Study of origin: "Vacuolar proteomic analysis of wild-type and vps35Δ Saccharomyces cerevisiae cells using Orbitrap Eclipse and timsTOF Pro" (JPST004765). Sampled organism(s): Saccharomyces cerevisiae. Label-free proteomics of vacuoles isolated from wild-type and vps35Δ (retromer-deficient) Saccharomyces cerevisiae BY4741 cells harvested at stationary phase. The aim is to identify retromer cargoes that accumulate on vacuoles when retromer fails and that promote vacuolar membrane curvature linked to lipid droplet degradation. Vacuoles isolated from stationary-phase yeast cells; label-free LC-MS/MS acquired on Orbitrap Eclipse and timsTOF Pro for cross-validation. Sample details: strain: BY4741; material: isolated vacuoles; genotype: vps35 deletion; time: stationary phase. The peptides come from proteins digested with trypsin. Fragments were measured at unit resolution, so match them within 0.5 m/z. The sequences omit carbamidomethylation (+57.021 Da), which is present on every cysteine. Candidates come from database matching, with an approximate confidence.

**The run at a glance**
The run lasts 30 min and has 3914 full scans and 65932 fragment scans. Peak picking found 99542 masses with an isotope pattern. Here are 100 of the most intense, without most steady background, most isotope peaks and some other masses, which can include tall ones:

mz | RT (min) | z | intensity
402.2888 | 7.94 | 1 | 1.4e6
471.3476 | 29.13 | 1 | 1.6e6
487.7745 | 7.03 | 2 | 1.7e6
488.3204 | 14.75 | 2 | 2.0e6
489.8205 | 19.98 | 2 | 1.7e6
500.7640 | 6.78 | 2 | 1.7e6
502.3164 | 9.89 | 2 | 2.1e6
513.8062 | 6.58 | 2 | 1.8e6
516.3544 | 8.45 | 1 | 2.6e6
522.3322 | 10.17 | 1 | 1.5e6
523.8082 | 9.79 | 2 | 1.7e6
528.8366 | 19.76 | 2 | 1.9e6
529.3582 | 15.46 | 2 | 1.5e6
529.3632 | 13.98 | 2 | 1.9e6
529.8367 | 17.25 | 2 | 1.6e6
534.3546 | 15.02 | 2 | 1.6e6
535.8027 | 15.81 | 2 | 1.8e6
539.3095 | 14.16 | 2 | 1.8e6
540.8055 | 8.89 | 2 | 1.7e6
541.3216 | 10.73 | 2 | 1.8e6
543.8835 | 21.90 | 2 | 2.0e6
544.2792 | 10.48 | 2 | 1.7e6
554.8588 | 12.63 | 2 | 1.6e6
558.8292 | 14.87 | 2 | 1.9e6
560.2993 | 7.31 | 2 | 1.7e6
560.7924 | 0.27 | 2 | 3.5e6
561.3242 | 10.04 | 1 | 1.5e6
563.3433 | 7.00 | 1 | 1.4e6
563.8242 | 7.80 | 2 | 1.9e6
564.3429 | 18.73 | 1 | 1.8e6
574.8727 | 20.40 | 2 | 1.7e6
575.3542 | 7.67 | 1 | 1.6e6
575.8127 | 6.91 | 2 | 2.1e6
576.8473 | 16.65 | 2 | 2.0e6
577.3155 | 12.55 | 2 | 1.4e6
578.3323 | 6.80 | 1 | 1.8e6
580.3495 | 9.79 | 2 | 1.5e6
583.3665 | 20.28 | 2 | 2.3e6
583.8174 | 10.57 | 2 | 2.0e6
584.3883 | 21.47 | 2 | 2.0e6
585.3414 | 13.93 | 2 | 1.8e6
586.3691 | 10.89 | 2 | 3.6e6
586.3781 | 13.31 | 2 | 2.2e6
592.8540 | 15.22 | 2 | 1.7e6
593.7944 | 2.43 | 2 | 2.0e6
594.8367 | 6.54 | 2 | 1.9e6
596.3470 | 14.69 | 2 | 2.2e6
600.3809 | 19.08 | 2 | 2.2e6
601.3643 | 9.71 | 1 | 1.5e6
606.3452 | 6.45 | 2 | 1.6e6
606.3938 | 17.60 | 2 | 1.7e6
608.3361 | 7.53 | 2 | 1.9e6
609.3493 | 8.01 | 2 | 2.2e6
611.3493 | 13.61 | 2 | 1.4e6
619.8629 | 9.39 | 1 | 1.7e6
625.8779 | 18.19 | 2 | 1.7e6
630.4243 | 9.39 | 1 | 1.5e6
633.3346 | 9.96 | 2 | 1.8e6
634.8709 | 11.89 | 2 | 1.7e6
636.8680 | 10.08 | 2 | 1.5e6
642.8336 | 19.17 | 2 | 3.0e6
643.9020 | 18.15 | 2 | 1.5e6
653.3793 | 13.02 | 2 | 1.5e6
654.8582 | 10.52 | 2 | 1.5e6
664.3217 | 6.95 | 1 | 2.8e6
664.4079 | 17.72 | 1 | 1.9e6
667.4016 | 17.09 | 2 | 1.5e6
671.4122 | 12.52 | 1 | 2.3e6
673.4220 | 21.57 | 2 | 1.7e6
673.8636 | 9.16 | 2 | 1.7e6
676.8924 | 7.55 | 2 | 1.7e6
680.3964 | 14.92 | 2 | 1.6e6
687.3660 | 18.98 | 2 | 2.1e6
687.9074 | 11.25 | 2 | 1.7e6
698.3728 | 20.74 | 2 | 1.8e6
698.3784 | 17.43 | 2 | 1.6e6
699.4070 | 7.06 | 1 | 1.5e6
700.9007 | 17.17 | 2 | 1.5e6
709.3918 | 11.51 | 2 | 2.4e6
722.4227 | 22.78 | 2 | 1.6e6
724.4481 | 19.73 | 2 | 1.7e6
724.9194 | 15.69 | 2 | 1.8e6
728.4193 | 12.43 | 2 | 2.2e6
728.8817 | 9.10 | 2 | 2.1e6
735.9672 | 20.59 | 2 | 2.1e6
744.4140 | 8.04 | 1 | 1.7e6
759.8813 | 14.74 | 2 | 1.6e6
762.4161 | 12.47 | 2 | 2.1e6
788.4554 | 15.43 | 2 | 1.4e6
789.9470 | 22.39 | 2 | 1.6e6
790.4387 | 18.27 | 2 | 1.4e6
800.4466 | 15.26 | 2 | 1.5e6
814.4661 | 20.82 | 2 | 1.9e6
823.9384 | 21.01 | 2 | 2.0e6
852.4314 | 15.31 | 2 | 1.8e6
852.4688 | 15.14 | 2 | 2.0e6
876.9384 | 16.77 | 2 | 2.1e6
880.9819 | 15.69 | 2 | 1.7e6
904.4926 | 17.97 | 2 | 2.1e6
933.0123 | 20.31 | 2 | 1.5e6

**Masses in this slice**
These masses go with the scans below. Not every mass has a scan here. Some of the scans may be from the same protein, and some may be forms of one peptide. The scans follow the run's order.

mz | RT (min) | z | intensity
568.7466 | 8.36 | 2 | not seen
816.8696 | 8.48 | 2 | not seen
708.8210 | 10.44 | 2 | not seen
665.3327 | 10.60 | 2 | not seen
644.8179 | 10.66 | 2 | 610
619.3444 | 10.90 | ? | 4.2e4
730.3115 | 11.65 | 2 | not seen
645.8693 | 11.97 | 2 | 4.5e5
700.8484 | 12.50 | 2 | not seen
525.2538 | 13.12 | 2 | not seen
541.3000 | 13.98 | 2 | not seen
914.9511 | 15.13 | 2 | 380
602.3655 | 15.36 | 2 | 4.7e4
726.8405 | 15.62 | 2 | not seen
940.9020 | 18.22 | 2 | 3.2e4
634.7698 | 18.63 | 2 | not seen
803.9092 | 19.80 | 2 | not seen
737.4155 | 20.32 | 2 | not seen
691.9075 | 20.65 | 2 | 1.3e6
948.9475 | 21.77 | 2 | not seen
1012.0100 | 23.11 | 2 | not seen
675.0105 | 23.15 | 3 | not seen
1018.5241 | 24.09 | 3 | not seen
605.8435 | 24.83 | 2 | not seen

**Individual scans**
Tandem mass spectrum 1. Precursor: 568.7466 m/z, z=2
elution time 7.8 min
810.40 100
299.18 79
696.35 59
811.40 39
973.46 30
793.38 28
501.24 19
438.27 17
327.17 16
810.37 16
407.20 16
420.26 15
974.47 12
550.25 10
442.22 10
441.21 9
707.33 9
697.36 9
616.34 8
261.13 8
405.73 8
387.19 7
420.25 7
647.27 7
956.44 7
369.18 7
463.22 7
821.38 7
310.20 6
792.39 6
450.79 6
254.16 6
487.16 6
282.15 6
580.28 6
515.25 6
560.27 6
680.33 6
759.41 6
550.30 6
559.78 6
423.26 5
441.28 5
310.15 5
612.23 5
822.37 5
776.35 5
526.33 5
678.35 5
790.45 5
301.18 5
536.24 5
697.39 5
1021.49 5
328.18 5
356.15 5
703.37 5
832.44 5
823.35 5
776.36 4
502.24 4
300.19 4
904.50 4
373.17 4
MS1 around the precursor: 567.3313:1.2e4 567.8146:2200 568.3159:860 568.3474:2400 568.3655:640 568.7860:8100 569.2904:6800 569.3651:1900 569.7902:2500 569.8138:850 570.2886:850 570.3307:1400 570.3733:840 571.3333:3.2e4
Labelled peaks: 310.20 = y2 +YK, 438.27 = y3 +Q, 696.35 = y5 +EE, 810.40 = y6 +N, 405.73 = y6++, 973.46 = y7 +Y, 327.17 = b2 +YY, 441.21 = b3 +N, 420.26 = y3-H2O, 550.25 = y4-NH3, 678.35 = y5-H2O, 792.39 = y6-H2O, 793.38 = y6-NH3, 956.44 = y7-NH3, 423.26 = b3-H2O, 299.18 = a2, 559.78 = precursor-H2O++, 697.36 = y5 M+1, 811.40 = y6 M+1, 974.47 = y7 M+1
Suggested sequence: YYNEEQYK 99%
Source protein: cAMP-dependent protein kinase type 1 (TPK1, P06244)

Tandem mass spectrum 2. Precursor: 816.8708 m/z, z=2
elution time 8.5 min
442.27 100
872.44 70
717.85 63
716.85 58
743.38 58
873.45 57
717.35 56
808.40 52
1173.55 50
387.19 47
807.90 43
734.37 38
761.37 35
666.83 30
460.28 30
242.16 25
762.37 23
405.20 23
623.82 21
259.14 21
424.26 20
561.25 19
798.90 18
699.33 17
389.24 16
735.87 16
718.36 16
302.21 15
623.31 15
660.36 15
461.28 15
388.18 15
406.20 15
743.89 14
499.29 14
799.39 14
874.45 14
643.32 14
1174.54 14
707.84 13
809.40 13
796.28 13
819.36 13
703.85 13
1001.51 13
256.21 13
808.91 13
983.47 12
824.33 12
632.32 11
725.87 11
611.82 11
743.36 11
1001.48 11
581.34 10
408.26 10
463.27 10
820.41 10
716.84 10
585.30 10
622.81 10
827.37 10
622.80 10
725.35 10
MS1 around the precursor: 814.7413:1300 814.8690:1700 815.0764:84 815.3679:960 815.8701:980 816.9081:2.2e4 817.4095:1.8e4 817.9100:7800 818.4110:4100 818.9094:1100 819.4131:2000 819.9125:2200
Labelled peaks: 405.20 = y3 +QEE, 660.36 = y5 +RV, 872.44 = y7 +PD, 1001.51 = y8 +E, 1173.55 = y10 +GD, 622.81 = y11++ +A, 716.85 = y13++ +TS, 302.21 = b3 +TVT, 389.24 = b4 +S, 460.28 = b5 +A, 632.32 = b7 +GD, 761.37 = b8 +E, 259.14 = y2-H2O, 387.19 = y3-H2O, 643.32 = y5-NH3, 983.47 = y8-H2O, 442.27 = b5-H2O, 499.29 = b6-H2O, 743.36 = b8-H2O, 807.90 = precursor-H2O++, 1174.54 = y10 M+1
Suggested sequence: TVTSAGDEPDRVQEE 99%
Source protein: Uncharacterized plasma membrane protein YNL194C (YNL194C, P40169)

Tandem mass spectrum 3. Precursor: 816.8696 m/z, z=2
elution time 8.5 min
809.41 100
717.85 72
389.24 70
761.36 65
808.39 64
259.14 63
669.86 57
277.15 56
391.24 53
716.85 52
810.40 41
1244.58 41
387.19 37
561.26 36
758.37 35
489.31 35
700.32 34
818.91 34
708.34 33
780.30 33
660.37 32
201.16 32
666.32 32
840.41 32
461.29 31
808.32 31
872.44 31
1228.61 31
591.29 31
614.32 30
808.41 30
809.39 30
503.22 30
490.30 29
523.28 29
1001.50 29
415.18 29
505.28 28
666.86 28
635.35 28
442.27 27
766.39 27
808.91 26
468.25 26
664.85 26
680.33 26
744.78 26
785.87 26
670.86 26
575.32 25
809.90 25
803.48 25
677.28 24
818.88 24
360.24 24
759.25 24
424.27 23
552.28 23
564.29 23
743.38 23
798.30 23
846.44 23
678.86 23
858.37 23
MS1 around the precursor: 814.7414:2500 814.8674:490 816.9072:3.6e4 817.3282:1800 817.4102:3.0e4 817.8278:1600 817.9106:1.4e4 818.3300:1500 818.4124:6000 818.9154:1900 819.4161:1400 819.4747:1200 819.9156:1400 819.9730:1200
Same precursor as scan 2 and at about the same time. Recurring here: scan 2's b4, b8, y5, y7, y8 and y13++.
Labelled peaks: 277.15 = y2 +EE, 660.37 = y5 +RVQ, 872.44 = y7 +PD, 1001.50 = y8 +E, 1244.58 = y11 +AGD, 666.32 = y12++ +S, 716.85 = y13++ +T, 766.39 = y14++ +V, 201.16 = b2 +TV, 389.24 = b4 +TS, 761.36 = b8, 858.37 = b9 +P, 1228.61 = b12 +DRV, 678.86 = b13++ +Q, 442.27 = b5-H2O, 614.32 = b7-H2O, 743.38 = b8-H2O, 840.41 = b9-H2O, 489.31 = a6
Suggested sequence: TVTSAGDEPDRVQEE 99%
Source protein: Uncharacterized plasma membrane protein YNL194C (YNL194C, P40169)

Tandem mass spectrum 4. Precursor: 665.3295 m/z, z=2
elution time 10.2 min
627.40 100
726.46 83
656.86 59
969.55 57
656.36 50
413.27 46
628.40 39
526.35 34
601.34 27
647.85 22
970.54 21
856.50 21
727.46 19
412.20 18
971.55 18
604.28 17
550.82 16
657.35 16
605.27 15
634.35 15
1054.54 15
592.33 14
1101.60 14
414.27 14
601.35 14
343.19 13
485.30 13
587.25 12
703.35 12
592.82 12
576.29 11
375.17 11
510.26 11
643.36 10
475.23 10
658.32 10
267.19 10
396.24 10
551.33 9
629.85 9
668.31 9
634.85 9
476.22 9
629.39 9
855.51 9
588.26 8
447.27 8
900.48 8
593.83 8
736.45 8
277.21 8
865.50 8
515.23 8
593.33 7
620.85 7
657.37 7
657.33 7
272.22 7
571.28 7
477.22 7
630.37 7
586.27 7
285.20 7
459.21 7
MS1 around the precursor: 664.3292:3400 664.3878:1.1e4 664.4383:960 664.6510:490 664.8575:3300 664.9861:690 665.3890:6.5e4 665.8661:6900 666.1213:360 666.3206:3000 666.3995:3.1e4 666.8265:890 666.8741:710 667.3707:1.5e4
Labelled peaks: 413.27 = y3 +HTR, 526.35 = y4 +L, 627.40 = y5 +T, 726.46 = y6 +V, 855.51 = y7 +E, 969.55 = y8 +N, 485.30 = y8++, 550.82 = y9++ +M, 601.34 = y10++ +T, 629.85 = y11++ +G, 475.23 = b5, 604.28 = b6 +E, 703.35 = b7 +V, 1054.54 = b10 +TLH, 396.24 = y3-NH3, 620.85 = y11-H2O++, 343.19 = b4-H2O, 586.27 = b6-H2O, 587.25 = b6-NH3, 900.48 = b9-NH3, 447.27 = a5, 576.29 = a6, 656.36 = precursor-H2O++, 414.27 = y3 M+1, 628.40 = y5 M+1, 727.46 = y6 M+1, 970.54 = y8 M+1
Suggested sequence: AGTMNEVTLHTR 99%
Source protein: Protein PBN1 (PBN1, P25580)

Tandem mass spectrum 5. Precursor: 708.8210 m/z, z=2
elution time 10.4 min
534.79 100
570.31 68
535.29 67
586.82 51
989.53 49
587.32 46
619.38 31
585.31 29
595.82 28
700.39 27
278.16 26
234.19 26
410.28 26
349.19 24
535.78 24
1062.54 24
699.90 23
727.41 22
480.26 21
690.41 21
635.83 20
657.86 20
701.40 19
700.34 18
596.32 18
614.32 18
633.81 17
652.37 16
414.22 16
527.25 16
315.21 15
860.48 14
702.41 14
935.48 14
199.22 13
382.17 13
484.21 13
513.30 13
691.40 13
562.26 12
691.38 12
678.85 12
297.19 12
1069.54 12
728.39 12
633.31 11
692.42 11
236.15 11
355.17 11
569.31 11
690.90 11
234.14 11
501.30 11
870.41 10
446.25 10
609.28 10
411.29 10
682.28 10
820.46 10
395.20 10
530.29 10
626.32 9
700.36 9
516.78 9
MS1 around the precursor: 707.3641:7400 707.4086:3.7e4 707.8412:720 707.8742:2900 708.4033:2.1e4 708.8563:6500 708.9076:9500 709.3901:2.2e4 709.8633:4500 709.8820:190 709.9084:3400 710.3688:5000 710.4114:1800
Labelled peaks: 614.32 = y5, 727.41 = y6 +I, 534.79 = y9++ +PED, 570.31 = y10++ +A, 278.16 = b2 +YN, 349.19 = b3 +A, 446.25 = b4 +P, 690.41 = b6 +ED, 860.48 = b8 +IG, 596.32 = y5-H2O, 699.90 = precursor-H2O++, 728.39 = y6 M+1
Suggested sequence: YNAPEDIGNHMR 98%
Source protein: Protein PBN1 (PBN1, P25580)

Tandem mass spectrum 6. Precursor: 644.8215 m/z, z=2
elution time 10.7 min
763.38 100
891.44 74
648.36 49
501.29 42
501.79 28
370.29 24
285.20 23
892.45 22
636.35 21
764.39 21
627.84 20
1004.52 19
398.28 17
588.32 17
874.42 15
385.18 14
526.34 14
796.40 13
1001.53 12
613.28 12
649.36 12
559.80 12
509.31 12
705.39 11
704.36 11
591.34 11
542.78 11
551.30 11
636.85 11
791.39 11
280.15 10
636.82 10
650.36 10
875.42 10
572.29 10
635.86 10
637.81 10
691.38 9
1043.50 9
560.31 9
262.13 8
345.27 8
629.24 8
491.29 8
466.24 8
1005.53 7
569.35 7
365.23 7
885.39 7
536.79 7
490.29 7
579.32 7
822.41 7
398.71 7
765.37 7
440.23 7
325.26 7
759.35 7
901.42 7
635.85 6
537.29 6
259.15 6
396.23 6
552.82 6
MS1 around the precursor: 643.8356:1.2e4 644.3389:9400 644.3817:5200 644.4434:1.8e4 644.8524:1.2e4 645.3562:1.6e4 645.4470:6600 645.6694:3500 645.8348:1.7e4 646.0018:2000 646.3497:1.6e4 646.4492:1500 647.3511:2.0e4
Labelled peaks: 490.29 = y4, 591.34 = y5 +T, 648.36 = y6 +G, 763.38 = y7 +N(deam), 891.44 = y8 +Q, 1004.52 = y9 +L, 559.80 = y10++ +N, 588.32 = y11++ +G, 285.20 = b3 +LGN, 398.28 = b4 +L, 526.34 = b5 +Q, 1043.50 = b10, 874.42 = y8-NH3, 579.32 = y11-H2O++, 509.31 = b5-NH3, 370.29 = a4, 635.86 = precursor-H2O++, 649.36 = y6 M+1, 764.39 = y7 M+1, 875.42 = y8-NH3 M+1, 892.45 = y8 M+1, 1005.53 = y9 M+1
Suggested sequence: LGNLQN(deam)GTEDVK 98%
Source protein: cAMP-dependent protein kinase type 1 (TPK1, P06244)

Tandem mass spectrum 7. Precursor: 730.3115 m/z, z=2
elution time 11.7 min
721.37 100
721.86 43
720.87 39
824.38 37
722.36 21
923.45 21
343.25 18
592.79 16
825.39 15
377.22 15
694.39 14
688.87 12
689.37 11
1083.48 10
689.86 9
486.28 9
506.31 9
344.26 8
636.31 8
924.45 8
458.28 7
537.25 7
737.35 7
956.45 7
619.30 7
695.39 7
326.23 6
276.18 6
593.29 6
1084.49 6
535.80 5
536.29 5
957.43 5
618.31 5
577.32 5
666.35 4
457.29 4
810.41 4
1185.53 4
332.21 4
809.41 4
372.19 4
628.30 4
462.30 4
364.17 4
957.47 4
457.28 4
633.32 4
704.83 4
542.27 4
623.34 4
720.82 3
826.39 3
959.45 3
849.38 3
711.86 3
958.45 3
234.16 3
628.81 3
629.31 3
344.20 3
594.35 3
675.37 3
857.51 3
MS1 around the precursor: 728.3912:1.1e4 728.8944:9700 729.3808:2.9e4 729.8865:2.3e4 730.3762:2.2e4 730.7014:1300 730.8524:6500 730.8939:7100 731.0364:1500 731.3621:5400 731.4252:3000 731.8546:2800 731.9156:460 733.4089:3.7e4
Labelled peaks: 462.30 = y4, 577.32 = y5 +D, 737.35 = y6 +C, 824.38 = y7 +S, 923.45 = y8 +V, 1083.48 = y9 +C, 542.27 = y9++, 592.79 = y10++ +T, 628.30 = y11++ +A, 276.18 = b3 +GFA, 377.22 = b4 +T, 537.25 = b5 +C, 636.31 = b6 +V, 618.31 = b6-H2O, 721.37 = precursor-H2O++, 825.39 = y7 M+1, 924.45 = y8 M+1, 1084.49 = y9 M+1
Suggested sequence: GFATCVSCDSEVK 99%
Source protein: Probable ERAD-associated E3 ubiquitin-protein ligase ASI1 (ASI3, P53983)

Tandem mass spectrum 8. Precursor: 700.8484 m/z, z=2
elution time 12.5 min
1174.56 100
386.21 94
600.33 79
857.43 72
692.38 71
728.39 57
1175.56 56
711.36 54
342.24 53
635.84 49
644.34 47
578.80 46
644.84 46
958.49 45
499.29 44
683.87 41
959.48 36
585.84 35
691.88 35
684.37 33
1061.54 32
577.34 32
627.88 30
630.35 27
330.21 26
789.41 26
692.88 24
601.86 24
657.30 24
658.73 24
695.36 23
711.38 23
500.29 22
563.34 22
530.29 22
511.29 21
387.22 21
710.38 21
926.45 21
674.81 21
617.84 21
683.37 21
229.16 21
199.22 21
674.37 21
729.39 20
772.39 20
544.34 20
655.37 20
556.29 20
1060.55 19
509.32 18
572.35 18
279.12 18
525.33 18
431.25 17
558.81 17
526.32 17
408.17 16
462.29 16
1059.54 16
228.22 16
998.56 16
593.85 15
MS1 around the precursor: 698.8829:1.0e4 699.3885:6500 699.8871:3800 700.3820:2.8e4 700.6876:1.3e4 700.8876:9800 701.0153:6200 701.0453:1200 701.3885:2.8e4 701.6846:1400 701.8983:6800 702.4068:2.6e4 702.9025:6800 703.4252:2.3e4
Labelled peaks: 386.21 = y3 +HTE, 499.29 = y4 +L, 600.33 = y5 +T, 728.39 = y6 +Q, 857.43 = y7 +E, 958.49 = y8 +T, 1059.54 = y9 +T, 530.29 = y9++, 1174.56 = y10 +D, 644.34 = y11++ +L, 342.24 = b3 +ILD, 544.34 = b5 +TT, 710.38 = y6-H2O, 711.38 = y6-NH3, 655.37 = b6-H2O, 998.56 = b9-NH3, 199.22 = a2, 691.88 = precursor-H2O++, 387.22 = y3 M+1, 729.39 = y6 M+1, 1175.56 = y10 M+1
Suggested sequence: ILDTTEQTLHTE 99%
Source protein: V-type proton ATPase subunit a, Golgi isoform (STV1, P37296)

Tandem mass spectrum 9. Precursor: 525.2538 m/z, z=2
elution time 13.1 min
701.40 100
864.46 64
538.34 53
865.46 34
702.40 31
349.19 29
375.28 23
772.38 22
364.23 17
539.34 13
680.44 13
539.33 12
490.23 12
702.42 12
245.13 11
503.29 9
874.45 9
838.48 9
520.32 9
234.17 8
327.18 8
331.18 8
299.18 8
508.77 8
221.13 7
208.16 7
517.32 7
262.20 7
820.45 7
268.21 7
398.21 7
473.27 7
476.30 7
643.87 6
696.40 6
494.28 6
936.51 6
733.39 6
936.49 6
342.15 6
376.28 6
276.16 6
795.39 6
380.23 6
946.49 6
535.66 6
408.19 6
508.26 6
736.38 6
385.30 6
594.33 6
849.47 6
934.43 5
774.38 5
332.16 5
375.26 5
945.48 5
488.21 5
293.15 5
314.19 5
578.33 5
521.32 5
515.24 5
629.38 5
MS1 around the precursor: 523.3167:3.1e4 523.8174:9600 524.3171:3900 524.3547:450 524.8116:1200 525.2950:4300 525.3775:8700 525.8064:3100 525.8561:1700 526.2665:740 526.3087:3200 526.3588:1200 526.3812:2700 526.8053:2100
Labelled peaks: 262.20 = y2 +SR, 375.28 = y3 +L, 538.34 = y4 +Y, 701.40 = y5 +Y, 864.46 = y6 +Y, 349.19 = b3 +NAY, 245.13 = y2-NH3, 520.32 = y4-H2O, 331.18 = b3-H2O, 494.28 = b4-H2O, 376.28 = y3 M+1, 539.33 = y4 M+1, 702.40 = y5 M+1, 865.46 = y6 M+1
Suggested sequence: NAYYYLSR 99%
Source protein: Uncharacterized plasma membrane protein YNL194C (YNL194C, P40169)

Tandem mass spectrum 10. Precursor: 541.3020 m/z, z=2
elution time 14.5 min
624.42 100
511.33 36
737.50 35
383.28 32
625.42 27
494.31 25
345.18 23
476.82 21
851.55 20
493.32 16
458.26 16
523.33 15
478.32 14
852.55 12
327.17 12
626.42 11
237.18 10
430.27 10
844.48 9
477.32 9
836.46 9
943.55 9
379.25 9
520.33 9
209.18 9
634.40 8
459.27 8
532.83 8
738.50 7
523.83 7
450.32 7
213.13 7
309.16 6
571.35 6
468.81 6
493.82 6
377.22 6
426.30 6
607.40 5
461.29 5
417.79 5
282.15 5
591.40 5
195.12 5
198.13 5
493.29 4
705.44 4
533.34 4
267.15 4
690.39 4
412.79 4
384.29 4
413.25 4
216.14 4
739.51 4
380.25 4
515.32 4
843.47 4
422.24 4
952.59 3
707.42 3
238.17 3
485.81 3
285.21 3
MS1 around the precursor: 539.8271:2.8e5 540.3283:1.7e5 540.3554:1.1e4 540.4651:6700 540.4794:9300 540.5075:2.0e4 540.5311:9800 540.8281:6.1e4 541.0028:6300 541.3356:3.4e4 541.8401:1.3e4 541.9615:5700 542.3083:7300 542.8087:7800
Labelled peaks: 383.28 = y3 +HVK, 511.33 = y4 +Q, 624.42 = y5 +L, 737.50 = y6 +I, 851.55 = y7 +N, 426.30 = y7++, 952.59 = y8 +T, 476.82 = y8++, 345.18 = b3 +(ac)-STN, 458.26 = b4 +I, 571.35 = b5 +L, 836.46 = b7 +QH, 493.32 = y4-H2O, 494.31 = y4-NH3, 607.40 = y5-NH3, 213.13 = b2-H2O, 327.17 = b3-H2O, 430.27 = a4, 384.29 = y3 M+1, 625.42 = y5 M+1, 738.50 = y6 M+1, 852.55 = y7 M+1
Suggested sequence: (ac)-STNILQHVK 99%
Source protein: Probable ERAD-associated E3 ubiquitin-protein ligase ASI1 (ASI3, P53983)

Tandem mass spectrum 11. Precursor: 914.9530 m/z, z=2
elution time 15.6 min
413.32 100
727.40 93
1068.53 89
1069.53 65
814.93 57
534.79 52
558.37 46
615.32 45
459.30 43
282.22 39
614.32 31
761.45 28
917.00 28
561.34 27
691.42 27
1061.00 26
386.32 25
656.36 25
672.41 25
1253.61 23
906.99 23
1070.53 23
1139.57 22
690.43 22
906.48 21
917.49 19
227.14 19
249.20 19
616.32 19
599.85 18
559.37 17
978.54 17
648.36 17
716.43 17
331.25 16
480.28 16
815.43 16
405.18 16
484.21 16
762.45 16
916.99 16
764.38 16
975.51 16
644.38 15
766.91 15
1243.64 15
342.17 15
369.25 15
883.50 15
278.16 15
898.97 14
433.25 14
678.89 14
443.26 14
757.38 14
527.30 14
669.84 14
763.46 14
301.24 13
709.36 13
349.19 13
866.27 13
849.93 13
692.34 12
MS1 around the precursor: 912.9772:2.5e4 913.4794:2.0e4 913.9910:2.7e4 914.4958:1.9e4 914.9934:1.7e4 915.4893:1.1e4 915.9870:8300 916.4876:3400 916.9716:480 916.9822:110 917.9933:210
Against scan 5, this peptide measures about 412.26 Da heavier. Shared peaks include that scan's y5, y6 and y9++. Moved by the same mass: that scan's b2 to 690.43 (b6 here), b3 to 761.45 (b7 here).
Labelled peaks: 443.26 = y3 +HMR, 614.32 = y5 +GN, 727.40 = y6 +I, 1068.53 = y9 +PED, 534.79 = y9++, 1139.57 = y10 +A, 1253.61 = y11 +N, 814.93 = y14++ +VLY, 413.32 = b4, 690.43 = b6 +YN, 761.45 = b7 +A, 709.36 = y6-H2O, 282.22 = b3-H2O, 558.37 = b5-H2O, 672.41 = b6-H2O, 559.37 = b5-H2O M+1, 762.45 = b7 M+1, 1069.53 = y9 M+1
Suggested sequence: VTVLYNAPEDIGNHMR 99%
Source protein: Protein PBN1 (PBN1, P25580)

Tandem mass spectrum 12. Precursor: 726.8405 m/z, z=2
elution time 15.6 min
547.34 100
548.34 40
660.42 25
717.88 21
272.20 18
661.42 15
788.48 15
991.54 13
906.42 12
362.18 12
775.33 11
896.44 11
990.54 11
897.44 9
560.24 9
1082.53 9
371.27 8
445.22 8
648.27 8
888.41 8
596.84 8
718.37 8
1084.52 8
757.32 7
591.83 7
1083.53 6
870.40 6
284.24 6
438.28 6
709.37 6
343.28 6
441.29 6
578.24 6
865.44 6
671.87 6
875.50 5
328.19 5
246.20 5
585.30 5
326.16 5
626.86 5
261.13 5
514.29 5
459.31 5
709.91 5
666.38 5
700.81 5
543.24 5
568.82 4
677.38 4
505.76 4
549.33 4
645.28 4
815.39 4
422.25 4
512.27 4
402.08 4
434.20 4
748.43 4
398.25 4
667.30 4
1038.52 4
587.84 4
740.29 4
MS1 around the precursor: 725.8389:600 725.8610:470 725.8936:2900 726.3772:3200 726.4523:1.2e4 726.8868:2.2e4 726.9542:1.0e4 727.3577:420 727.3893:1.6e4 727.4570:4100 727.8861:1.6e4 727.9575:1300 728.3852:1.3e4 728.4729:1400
Labelled peaks: 246.20 = y2 +AR, 547.34 = y5 +PGF, 660.42 = y6 +L, 788.48 = y7 +Q, 875.50 = y8 +S, 438.28 = y8++, 990.54 = y9 +D, 596.84 = y11++ +TT, 261.13 = b2 +EM, 362.18 = b3 +T, 578.24 = b5 +TD, 906.42 = b8 +SQL, 445.22 = b4-H2O, 560.24 = b5-H2O, 775.33 = b7-H2O, 888.41 = b8-H2O, 717.88 = precursor-H2O++, 548.34 = y5 M+1
Suggested sequence: EMTTDSQLPGFAR 99%
Source protein: Probable ERAD-associated E3 ubiquitin-protein ligase ASI1 (ASI3, P53983)

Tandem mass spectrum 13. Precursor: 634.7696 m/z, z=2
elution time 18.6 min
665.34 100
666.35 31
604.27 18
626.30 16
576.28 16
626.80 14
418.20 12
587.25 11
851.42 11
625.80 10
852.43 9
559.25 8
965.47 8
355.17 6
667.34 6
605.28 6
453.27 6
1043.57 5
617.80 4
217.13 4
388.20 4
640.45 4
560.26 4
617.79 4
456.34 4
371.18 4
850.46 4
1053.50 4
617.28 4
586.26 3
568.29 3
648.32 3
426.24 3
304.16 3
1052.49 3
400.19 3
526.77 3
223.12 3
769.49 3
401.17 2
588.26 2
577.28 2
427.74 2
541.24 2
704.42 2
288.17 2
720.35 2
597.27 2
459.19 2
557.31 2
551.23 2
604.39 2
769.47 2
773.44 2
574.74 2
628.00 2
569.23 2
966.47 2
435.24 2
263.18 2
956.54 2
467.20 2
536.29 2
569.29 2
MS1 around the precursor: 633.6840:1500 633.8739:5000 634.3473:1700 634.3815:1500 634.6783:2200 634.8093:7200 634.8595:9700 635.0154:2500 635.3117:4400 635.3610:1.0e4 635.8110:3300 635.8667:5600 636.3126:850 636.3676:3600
Labelled peaks: 453.27 = y3 +FMR, 568.29 = y4 +D, 665.34 = y5 +P, 851.42 = y6 +W, 426.24 = y6++, 965.47 = y7 +N, 1052.49 = y8 +S, 526.77 = y8++, 217.13 = b2 +TD, 304.16 = b3 +S, 418.20 = b4 +N, 604.27 = b5 +W, 288.17 = y2-H2O, 435.24 = y3-H2O, 551.23 = y4-NH3, 648.32 = y5-NH3, 400.19 = b4-H2O, 586.26 = b5-H2O, 587.25 = b5-NH3, 576.28 = a5, 625.80 = precursor-H2O++, 588.26 = b5-NH3 M+1, 666.35 = y5 M+1, 966.47 = y7 M+1
Suggested sequence: TDSNWPDFMR 99%
Source protein: Flavin adenine dinucleotide synthase (FAD1, P38913)

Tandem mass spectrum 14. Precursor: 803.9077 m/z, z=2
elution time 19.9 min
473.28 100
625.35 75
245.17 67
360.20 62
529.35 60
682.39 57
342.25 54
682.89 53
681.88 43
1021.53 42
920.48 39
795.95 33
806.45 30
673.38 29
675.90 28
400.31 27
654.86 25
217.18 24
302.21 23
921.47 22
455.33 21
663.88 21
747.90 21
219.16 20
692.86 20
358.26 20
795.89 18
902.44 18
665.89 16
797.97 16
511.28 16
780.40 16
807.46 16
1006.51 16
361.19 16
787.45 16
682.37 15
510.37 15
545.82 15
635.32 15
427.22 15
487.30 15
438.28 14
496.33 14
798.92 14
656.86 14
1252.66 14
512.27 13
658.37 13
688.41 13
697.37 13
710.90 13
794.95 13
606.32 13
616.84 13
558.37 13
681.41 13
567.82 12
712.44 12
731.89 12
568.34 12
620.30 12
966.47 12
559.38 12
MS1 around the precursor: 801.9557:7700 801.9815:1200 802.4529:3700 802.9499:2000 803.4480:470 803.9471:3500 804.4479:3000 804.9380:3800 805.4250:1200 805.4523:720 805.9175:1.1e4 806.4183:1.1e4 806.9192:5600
Labelled peaks: 400.31 = y3 +RPK, 529.35 = y4 +E, 658.37 = y5 +E, 920.48 = y7 +DF, 1021.53 = y8 +T, 567.82 = y9++ +L, 625.35 = y10++ +D, 681.88 = y11++ +I, 245.17 = b2 +IM, 358.26 = b3 +I, 473.28 = b4 +D, 787.45 = y6-H2O, 902.44 = y7-H2O, 455.33 = b4-H2O, 568.34 = b5-H2O, 217.18 = a2, 558.37 = a5, 511.28 = y4-H2O or y8++, 794.95 = precursor-H2O++, 921.47 = y7 M+1
Suggested sequence: IMIDLTDFEERPK 99%
Source protein: Protein PBN1 (PBN1, P25580)

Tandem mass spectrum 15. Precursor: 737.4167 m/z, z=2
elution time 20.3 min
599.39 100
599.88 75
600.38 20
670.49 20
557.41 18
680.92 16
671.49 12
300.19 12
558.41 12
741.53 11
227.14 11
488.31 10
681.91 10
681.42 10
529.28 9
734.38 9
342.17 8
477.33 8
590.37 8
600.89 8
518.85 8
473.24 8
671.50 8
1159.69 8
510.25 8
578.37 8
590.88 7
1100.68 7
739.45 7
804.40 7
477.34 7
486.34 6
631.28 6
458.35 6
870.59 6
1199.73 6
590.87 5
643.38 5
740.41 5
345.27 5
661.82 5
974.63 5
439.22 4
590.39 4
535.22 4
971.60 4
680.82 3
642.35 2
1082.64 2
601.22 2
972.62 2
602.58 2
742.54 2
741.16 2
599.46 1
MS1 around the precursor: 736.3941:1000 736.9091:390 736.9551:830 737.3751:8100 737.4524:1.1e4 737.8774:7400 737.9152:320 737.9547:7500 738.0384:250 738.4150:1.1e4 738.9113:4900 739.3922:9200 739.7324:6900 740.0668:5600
Labelled peaks: 345.27 = y3 +GIR, 458.35 = y4 +I, 557.41 = y5 +V, 670.49 = y6 +I, 741.53 = y7 +A, 870.59 = y8 +E, 971.60 = y9 +T, 1100.68 = y10 +E, 599.39 = y11++ +P, 680.92 = y12++ +Y, 804.40 = b7, 477.33 = y9-H2O++, 1082.64 = y10-H2O, 590.37 = y11-H2O++, 742.54 = y7 M+1, 972.62 = y9 M+1
Suggested sequence: IYPETEAIVIGIR 99%
Source protein: Flavin adenine dinucleotide synthase (FAD1, P38913)

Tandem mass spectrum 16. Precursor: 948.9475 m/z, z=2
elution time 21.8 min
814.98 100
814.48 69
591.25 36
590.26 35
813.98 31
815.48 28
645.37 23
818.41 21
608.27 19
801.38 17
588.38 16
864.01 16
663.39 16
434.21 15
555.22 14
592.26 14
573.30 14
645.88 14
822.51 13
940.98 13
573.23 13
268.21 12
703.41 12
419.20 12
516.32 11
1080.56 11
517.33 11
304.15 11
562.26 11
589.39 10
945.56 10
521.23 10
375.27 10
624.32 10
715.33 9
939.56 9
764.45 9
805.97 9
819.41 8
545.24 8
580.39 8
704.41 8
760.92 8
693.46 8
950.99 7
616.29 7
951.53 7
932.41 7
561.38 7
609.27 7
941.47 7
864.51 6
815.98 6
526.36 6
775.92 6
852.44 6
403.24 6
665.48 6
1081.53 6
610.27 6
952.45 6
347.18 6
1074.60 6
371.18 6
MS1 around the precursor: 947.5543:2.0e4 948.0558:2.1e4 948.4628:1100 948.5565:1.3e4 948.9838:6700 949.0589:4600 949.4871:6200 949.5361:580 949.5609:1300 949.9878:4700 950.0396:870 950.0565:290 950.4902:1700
Labelled peaks: 403.24 = y3 +NNR, 516.32 = y4 +L, 663.39 = y5 +F, 764.45 = y6 +T, 760.92 = y14++, 434.21 = b4, 521.23 = b5 +S, 608.27 = b6 +S, 818.41 = b8 +PL, 590.26 = b6-H2O, 591.25 = b6-NH3, 801.38 = b8-NH3, 932.41 = b9-NH3, 580.39 = a6, 645.37 = y5-H2O or y11++, 592.26 = b6-NH3 M+1, 609.27 = b6 M+1, 819.41 = b8 M+1
Suggested sequence: DNFGSSPLMPSTFLNNR 99%
Source protein: Uncharacterized plasma membrane protein YNL194C (YNL194C, P40169)

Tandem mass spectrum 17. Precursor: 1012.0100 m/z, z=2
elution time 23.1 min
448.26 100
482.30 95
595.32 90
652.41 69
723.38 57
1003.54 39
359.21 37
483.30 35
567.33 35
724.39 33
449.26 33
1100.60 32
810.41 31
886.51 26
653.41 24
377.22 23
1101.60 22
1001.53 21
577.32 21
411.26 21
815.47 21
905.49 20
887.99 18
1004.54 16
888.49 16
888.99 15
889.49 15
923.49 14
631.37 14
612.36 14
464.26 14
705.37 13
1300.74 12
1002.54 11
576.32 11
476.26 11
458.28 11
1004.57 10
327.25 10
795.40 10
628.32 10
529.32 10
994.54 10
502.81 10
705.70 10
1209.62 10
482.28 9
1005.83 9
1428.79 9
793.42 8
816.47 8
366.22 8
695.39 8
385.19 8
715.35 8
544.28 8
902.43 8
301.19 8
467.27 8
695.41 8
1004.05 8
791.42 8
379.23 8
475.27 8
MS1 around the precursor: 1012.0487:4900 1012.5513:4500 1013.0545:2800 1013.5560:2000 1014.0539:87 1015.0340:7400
Labelled peaks: 411.26 = y3 +TYK, 482.30 = y4 +A, 652.41 = y6 +GI, 815.47 = y7 +Y, 886.51 = y8 +A, 1001.53 = y9 +D, 1100.60 = y10 +V, 1300.74 = y12 +SI, 1428.79 = y13 +Q, 887.99 = y16++ +QAF, 377.22 = b3 +FTQ, 448.26 = b4 +A, 723.38 = b6 +FQ, 810.41 = b7 +S, 923.49 = b8 +I, 464.26 = y4-H2O, 359.21 = b3-H2O, 705.37 = b6-H2O, 793.42 = b7-NH3, 905.49 = b8-H2O, 567.33 = a5, 695.39 = a6, 994.54 = a9, 577.32 = b5-H2O or y5-H2O, 595.32 = b5 or y5, 449.26 = b4 M+1, 483.30 = y4 M+1, 653.41 = y6 M+1, 724.39 = b6 M+1, 816.47 = y7 M+1, 1002.54 = y9 M+1, 1101.60 = y10 M+1
Suggested sequence: FTQAFQSIVDAYGIATYK 99%
Source protein: V-type proton ATPase subunit a, Golgi isoform (STV1, P37296)

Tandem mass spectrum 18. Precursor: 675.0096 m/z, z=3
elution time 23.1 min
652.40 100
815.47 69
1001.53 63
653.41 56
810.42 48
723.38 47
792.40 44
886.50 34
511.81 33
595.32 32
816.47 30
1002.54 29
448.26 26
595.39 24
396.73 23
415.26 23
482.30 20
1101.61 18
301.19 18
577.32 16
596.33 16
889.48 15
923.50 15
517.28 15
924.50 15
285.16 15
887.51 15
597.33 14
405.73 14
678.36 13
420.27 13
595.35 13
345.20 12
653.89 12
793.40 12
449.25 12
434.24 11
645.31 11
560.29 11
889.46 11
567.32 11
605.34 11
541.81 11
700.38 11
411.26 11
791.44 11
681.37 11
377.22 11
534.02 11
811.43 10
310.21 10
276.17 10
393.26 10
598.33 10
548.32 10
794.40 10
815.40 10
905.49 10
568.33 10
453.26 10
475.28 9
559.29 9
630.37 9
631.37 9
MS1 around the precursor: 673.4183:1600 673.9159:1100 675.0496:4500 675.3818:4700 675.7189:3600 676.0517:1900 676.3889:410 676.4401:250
The same neutral mass as scan 17, at another charge and at about the same time. Recurring here: that scan's b7, b8, y3, y4, y6, y7, y8 and y9.
Labelled peaks: 310.21 = y2 +YK, 411.26 = y3 +T, 482.30 = y4 +A, 595.39 = y5 +I, 652.40 = y6 +G, 815.47 = y7 +Y, 886.50 = y8 +A, 1001.53 = y9 +D, 377.22 = b3 +FTQ, 448.26 = b4 +A, 723.38 = b6 +FQ, 810.42 = b7 +S, 923.50 = b8 +I, 511.81 = b9++ +V, 393.26 = y3-H2O, 792.40 = b7-H2O, 905.49 = b8-H2O, 420.27 = a4, 567.32 = a5, 577.32 = b5-H2O or y5-H2O, 653.41 = y6 M+1, 811.43 = b7 M+1, 816.47 = y7 M+1, 887.51 = y8 M+1, 1002.54 = y9 M+1
Suggested sequence: FTQAFQSIVDAYGIATYK 99%
Source protein: V-type proton ATPase subunit a, Golgi isoform (STV1, P37296)

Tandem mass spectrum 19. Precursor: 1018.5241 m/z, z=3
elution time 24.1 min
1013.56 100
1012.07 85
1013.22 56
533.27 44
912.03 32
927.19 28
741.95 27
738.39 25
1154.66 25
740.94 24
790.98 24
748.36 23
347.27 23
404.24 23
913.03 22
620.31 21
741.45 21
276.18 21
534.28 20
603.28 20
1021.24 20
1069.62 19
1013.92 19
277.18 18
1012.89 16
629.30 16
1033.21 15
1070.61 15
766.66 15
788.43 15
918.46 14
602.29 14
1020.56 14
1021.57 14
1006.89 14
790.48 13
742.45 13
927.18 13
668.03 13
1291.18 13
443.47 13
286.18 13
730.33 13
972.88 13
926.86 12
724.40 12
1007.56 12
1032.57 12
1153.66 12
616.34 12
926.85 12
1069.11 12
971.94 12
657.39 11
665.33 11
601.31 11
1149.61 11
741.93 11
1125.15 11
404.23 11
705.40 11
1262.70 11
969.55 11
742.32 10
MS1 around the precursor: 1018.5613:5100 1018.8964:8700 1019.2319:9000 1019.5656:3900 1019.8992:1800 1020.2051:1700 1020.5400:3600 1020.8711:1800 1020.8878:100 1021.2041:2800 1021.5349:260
Labelled peaks: 347.27 = y3 +SLK, 740.94 = y13++, 790.48 = y14++ +V, 912.03 = y16++ +GW, 1012.07 = y18++ +AE, 1125.15 = y20++ +LI, 1153.66 = y21++ +G, 927.19 = y25+++, 276.18 = b2 +FQ, 404.24 = b3 +Q, 533.27 = b4 +E, 620.31 = b5 +S, 748.36 = b6 +Q, 918.46 = b8 +GL, 602.29 = b5-H2O, 603.28 = b5-NH3, 730.33 = b6-H2O, 1013.56 = b9-H2O, 534.28 = b4 M+1
Suggested sequence: FQQESQGLIAEGWVPSTELIHLQDSLK 99%
Source protein: V-type proton ATPase subunit a, Golgi isoform (STV1, P37296)

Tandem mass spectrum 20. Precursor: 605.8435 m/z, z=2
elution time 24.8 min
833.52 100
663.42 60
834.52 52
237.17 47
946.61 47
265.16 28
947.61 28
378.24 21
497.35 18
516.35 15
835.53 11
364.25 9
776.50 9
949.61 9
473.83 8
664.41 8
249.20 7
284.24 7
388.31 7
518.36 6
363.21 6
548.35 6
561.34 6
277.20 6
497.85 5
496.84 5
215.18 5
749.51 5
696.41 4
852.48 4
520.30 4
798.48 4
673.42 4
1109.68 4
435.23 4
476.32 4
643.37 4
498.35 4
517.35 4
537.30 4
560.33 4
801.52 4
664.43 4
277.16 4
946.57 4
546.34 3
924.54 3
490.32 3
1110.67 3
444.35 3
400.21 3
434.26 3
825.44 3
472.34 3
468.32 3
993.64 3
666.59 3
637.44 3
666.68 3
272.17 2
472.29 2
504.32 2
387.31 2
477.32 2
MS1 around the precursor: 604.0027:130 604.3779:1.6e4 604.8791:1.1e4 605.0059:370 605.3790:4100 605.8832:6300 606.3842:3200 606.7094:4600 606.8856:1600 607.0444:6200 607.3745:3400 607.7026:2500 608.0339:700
Labelled peaks: 387.31 = y3 +LVR, 516.35 = y4 +E, 663.42 = y5 +F, 776.50 = y6 +L, 833.52 = y7 +G, 946.61 = y8 +L, 473.83 = y8++, 1109.68 = y9 +Y, 265.16 = b2 +TY, 378.24 = b3 +L, 435.23 = b4 +G, 548.35 = b5 +L, 237.17 = a2, 520.30 = a5, 517.35 = y4 M+1, 664.41 = y5 M+1, 834.52 = y7 M+1, 947.61 = y8 M+1, 1110.67 = y9 M+1
Suggested sequence: TYLGLFELVR 99%
Source protein: Probable ERAD-associated E3 ubiquitin-protein ligase ASI1 (ASI3, P53983)

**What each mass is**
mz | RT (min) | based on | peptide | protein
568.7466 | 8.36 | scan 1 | YYNEEQYK | TPK1
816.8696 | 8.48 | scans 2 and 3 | TVTSAGDEPDRVQEE | YNL194C
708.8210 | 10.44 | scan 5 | YNAPEDIGNHMR | PBN1
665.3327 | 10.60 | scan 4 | AGTMNEVTLHTR | PBN1
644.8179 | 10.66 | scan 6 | LGNLQN(deam)GTEDVK | TPK1
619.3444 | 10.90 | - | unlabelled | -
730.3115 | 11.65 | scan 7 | GFATCVSCDSEVK | ASI3
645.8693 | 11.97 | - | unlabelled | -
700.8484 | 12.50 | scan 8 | ILDTTEQTLHTE | STV1
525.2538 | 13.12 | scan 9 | NAYYYLSR | YNL194C
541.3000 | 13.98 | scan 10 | (ac)-STNILQHVK | ASI3
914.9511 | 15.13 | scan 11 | VTVLYNAPEDIGNHMR | PBN1
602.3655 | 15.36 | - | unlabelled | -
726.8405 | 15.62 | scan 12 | EMTTDSQLPGFAR | ASI3
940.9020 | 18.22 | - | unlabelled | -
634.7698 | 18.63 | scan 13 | TDSNWPDFMR | FAD1
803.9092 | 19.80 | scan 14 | IMIDLTDFEERPK | PBN1
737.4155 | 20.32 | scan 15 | IYPETEAIVIGIR | FAD1
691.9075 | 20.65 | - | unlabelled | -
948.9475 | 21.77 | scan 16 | DNFGSSPLMPSTFLNNR | YNL194C
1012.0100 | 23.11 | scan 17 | FTQAFQSIVDAYGIATYK | STV1
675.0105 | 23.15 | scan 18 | FTQAFQSIVDAYGIATYK | STV1
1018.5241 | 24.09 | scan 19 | FQQESQGLIAEGWVPSTELIHLQDSLK | STV1
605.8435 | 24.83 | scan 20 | TYLGLFELVR | ASI3

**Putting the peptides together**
- Scans 1 and 6: 2 peptides of cAMP-dependent protein kinase type 1 (TPK1, P06244). These scans cover residues 62-69 and 325-336 of its 397 residues.
- Scans 2, 3, 9 and 16: 3 peptides of Uncharacterized plasma membrane protein YNL194C (YNL194C, P40169). These scans cover residues 88-112 and 275-289 of its 301 residues.
- Scans 4, 5, 11 and 14: 4 peptides of Protein PBN1 (PBN1, P25580). These scans cover residues 7-22, 232-244 and 297-308 of its 416 residues.
- Scans 7, 10, 12 and 20: 4 peptides of Probable ERAD-associated E3 ubiquitin-protein ligase ASI1 (ASI3, P53983). These scans cover residues 2-10, 387-409 and 656-668 of its 676 residues.
- Scans 8, 17, 18 and 19: 3 peptides of V-type proton ATPase subunit a, Golgi isoform (STV1, P37296). These scans cover residues 335-346, 374-400 and 432-449 of its 890 residues.
- Scans 13 and 15: 2 peptides of Flavin adenine dinucleotide synthase (FAD1, P38913). These scans cover residues 154-166 and 181-190 of its 306 residues.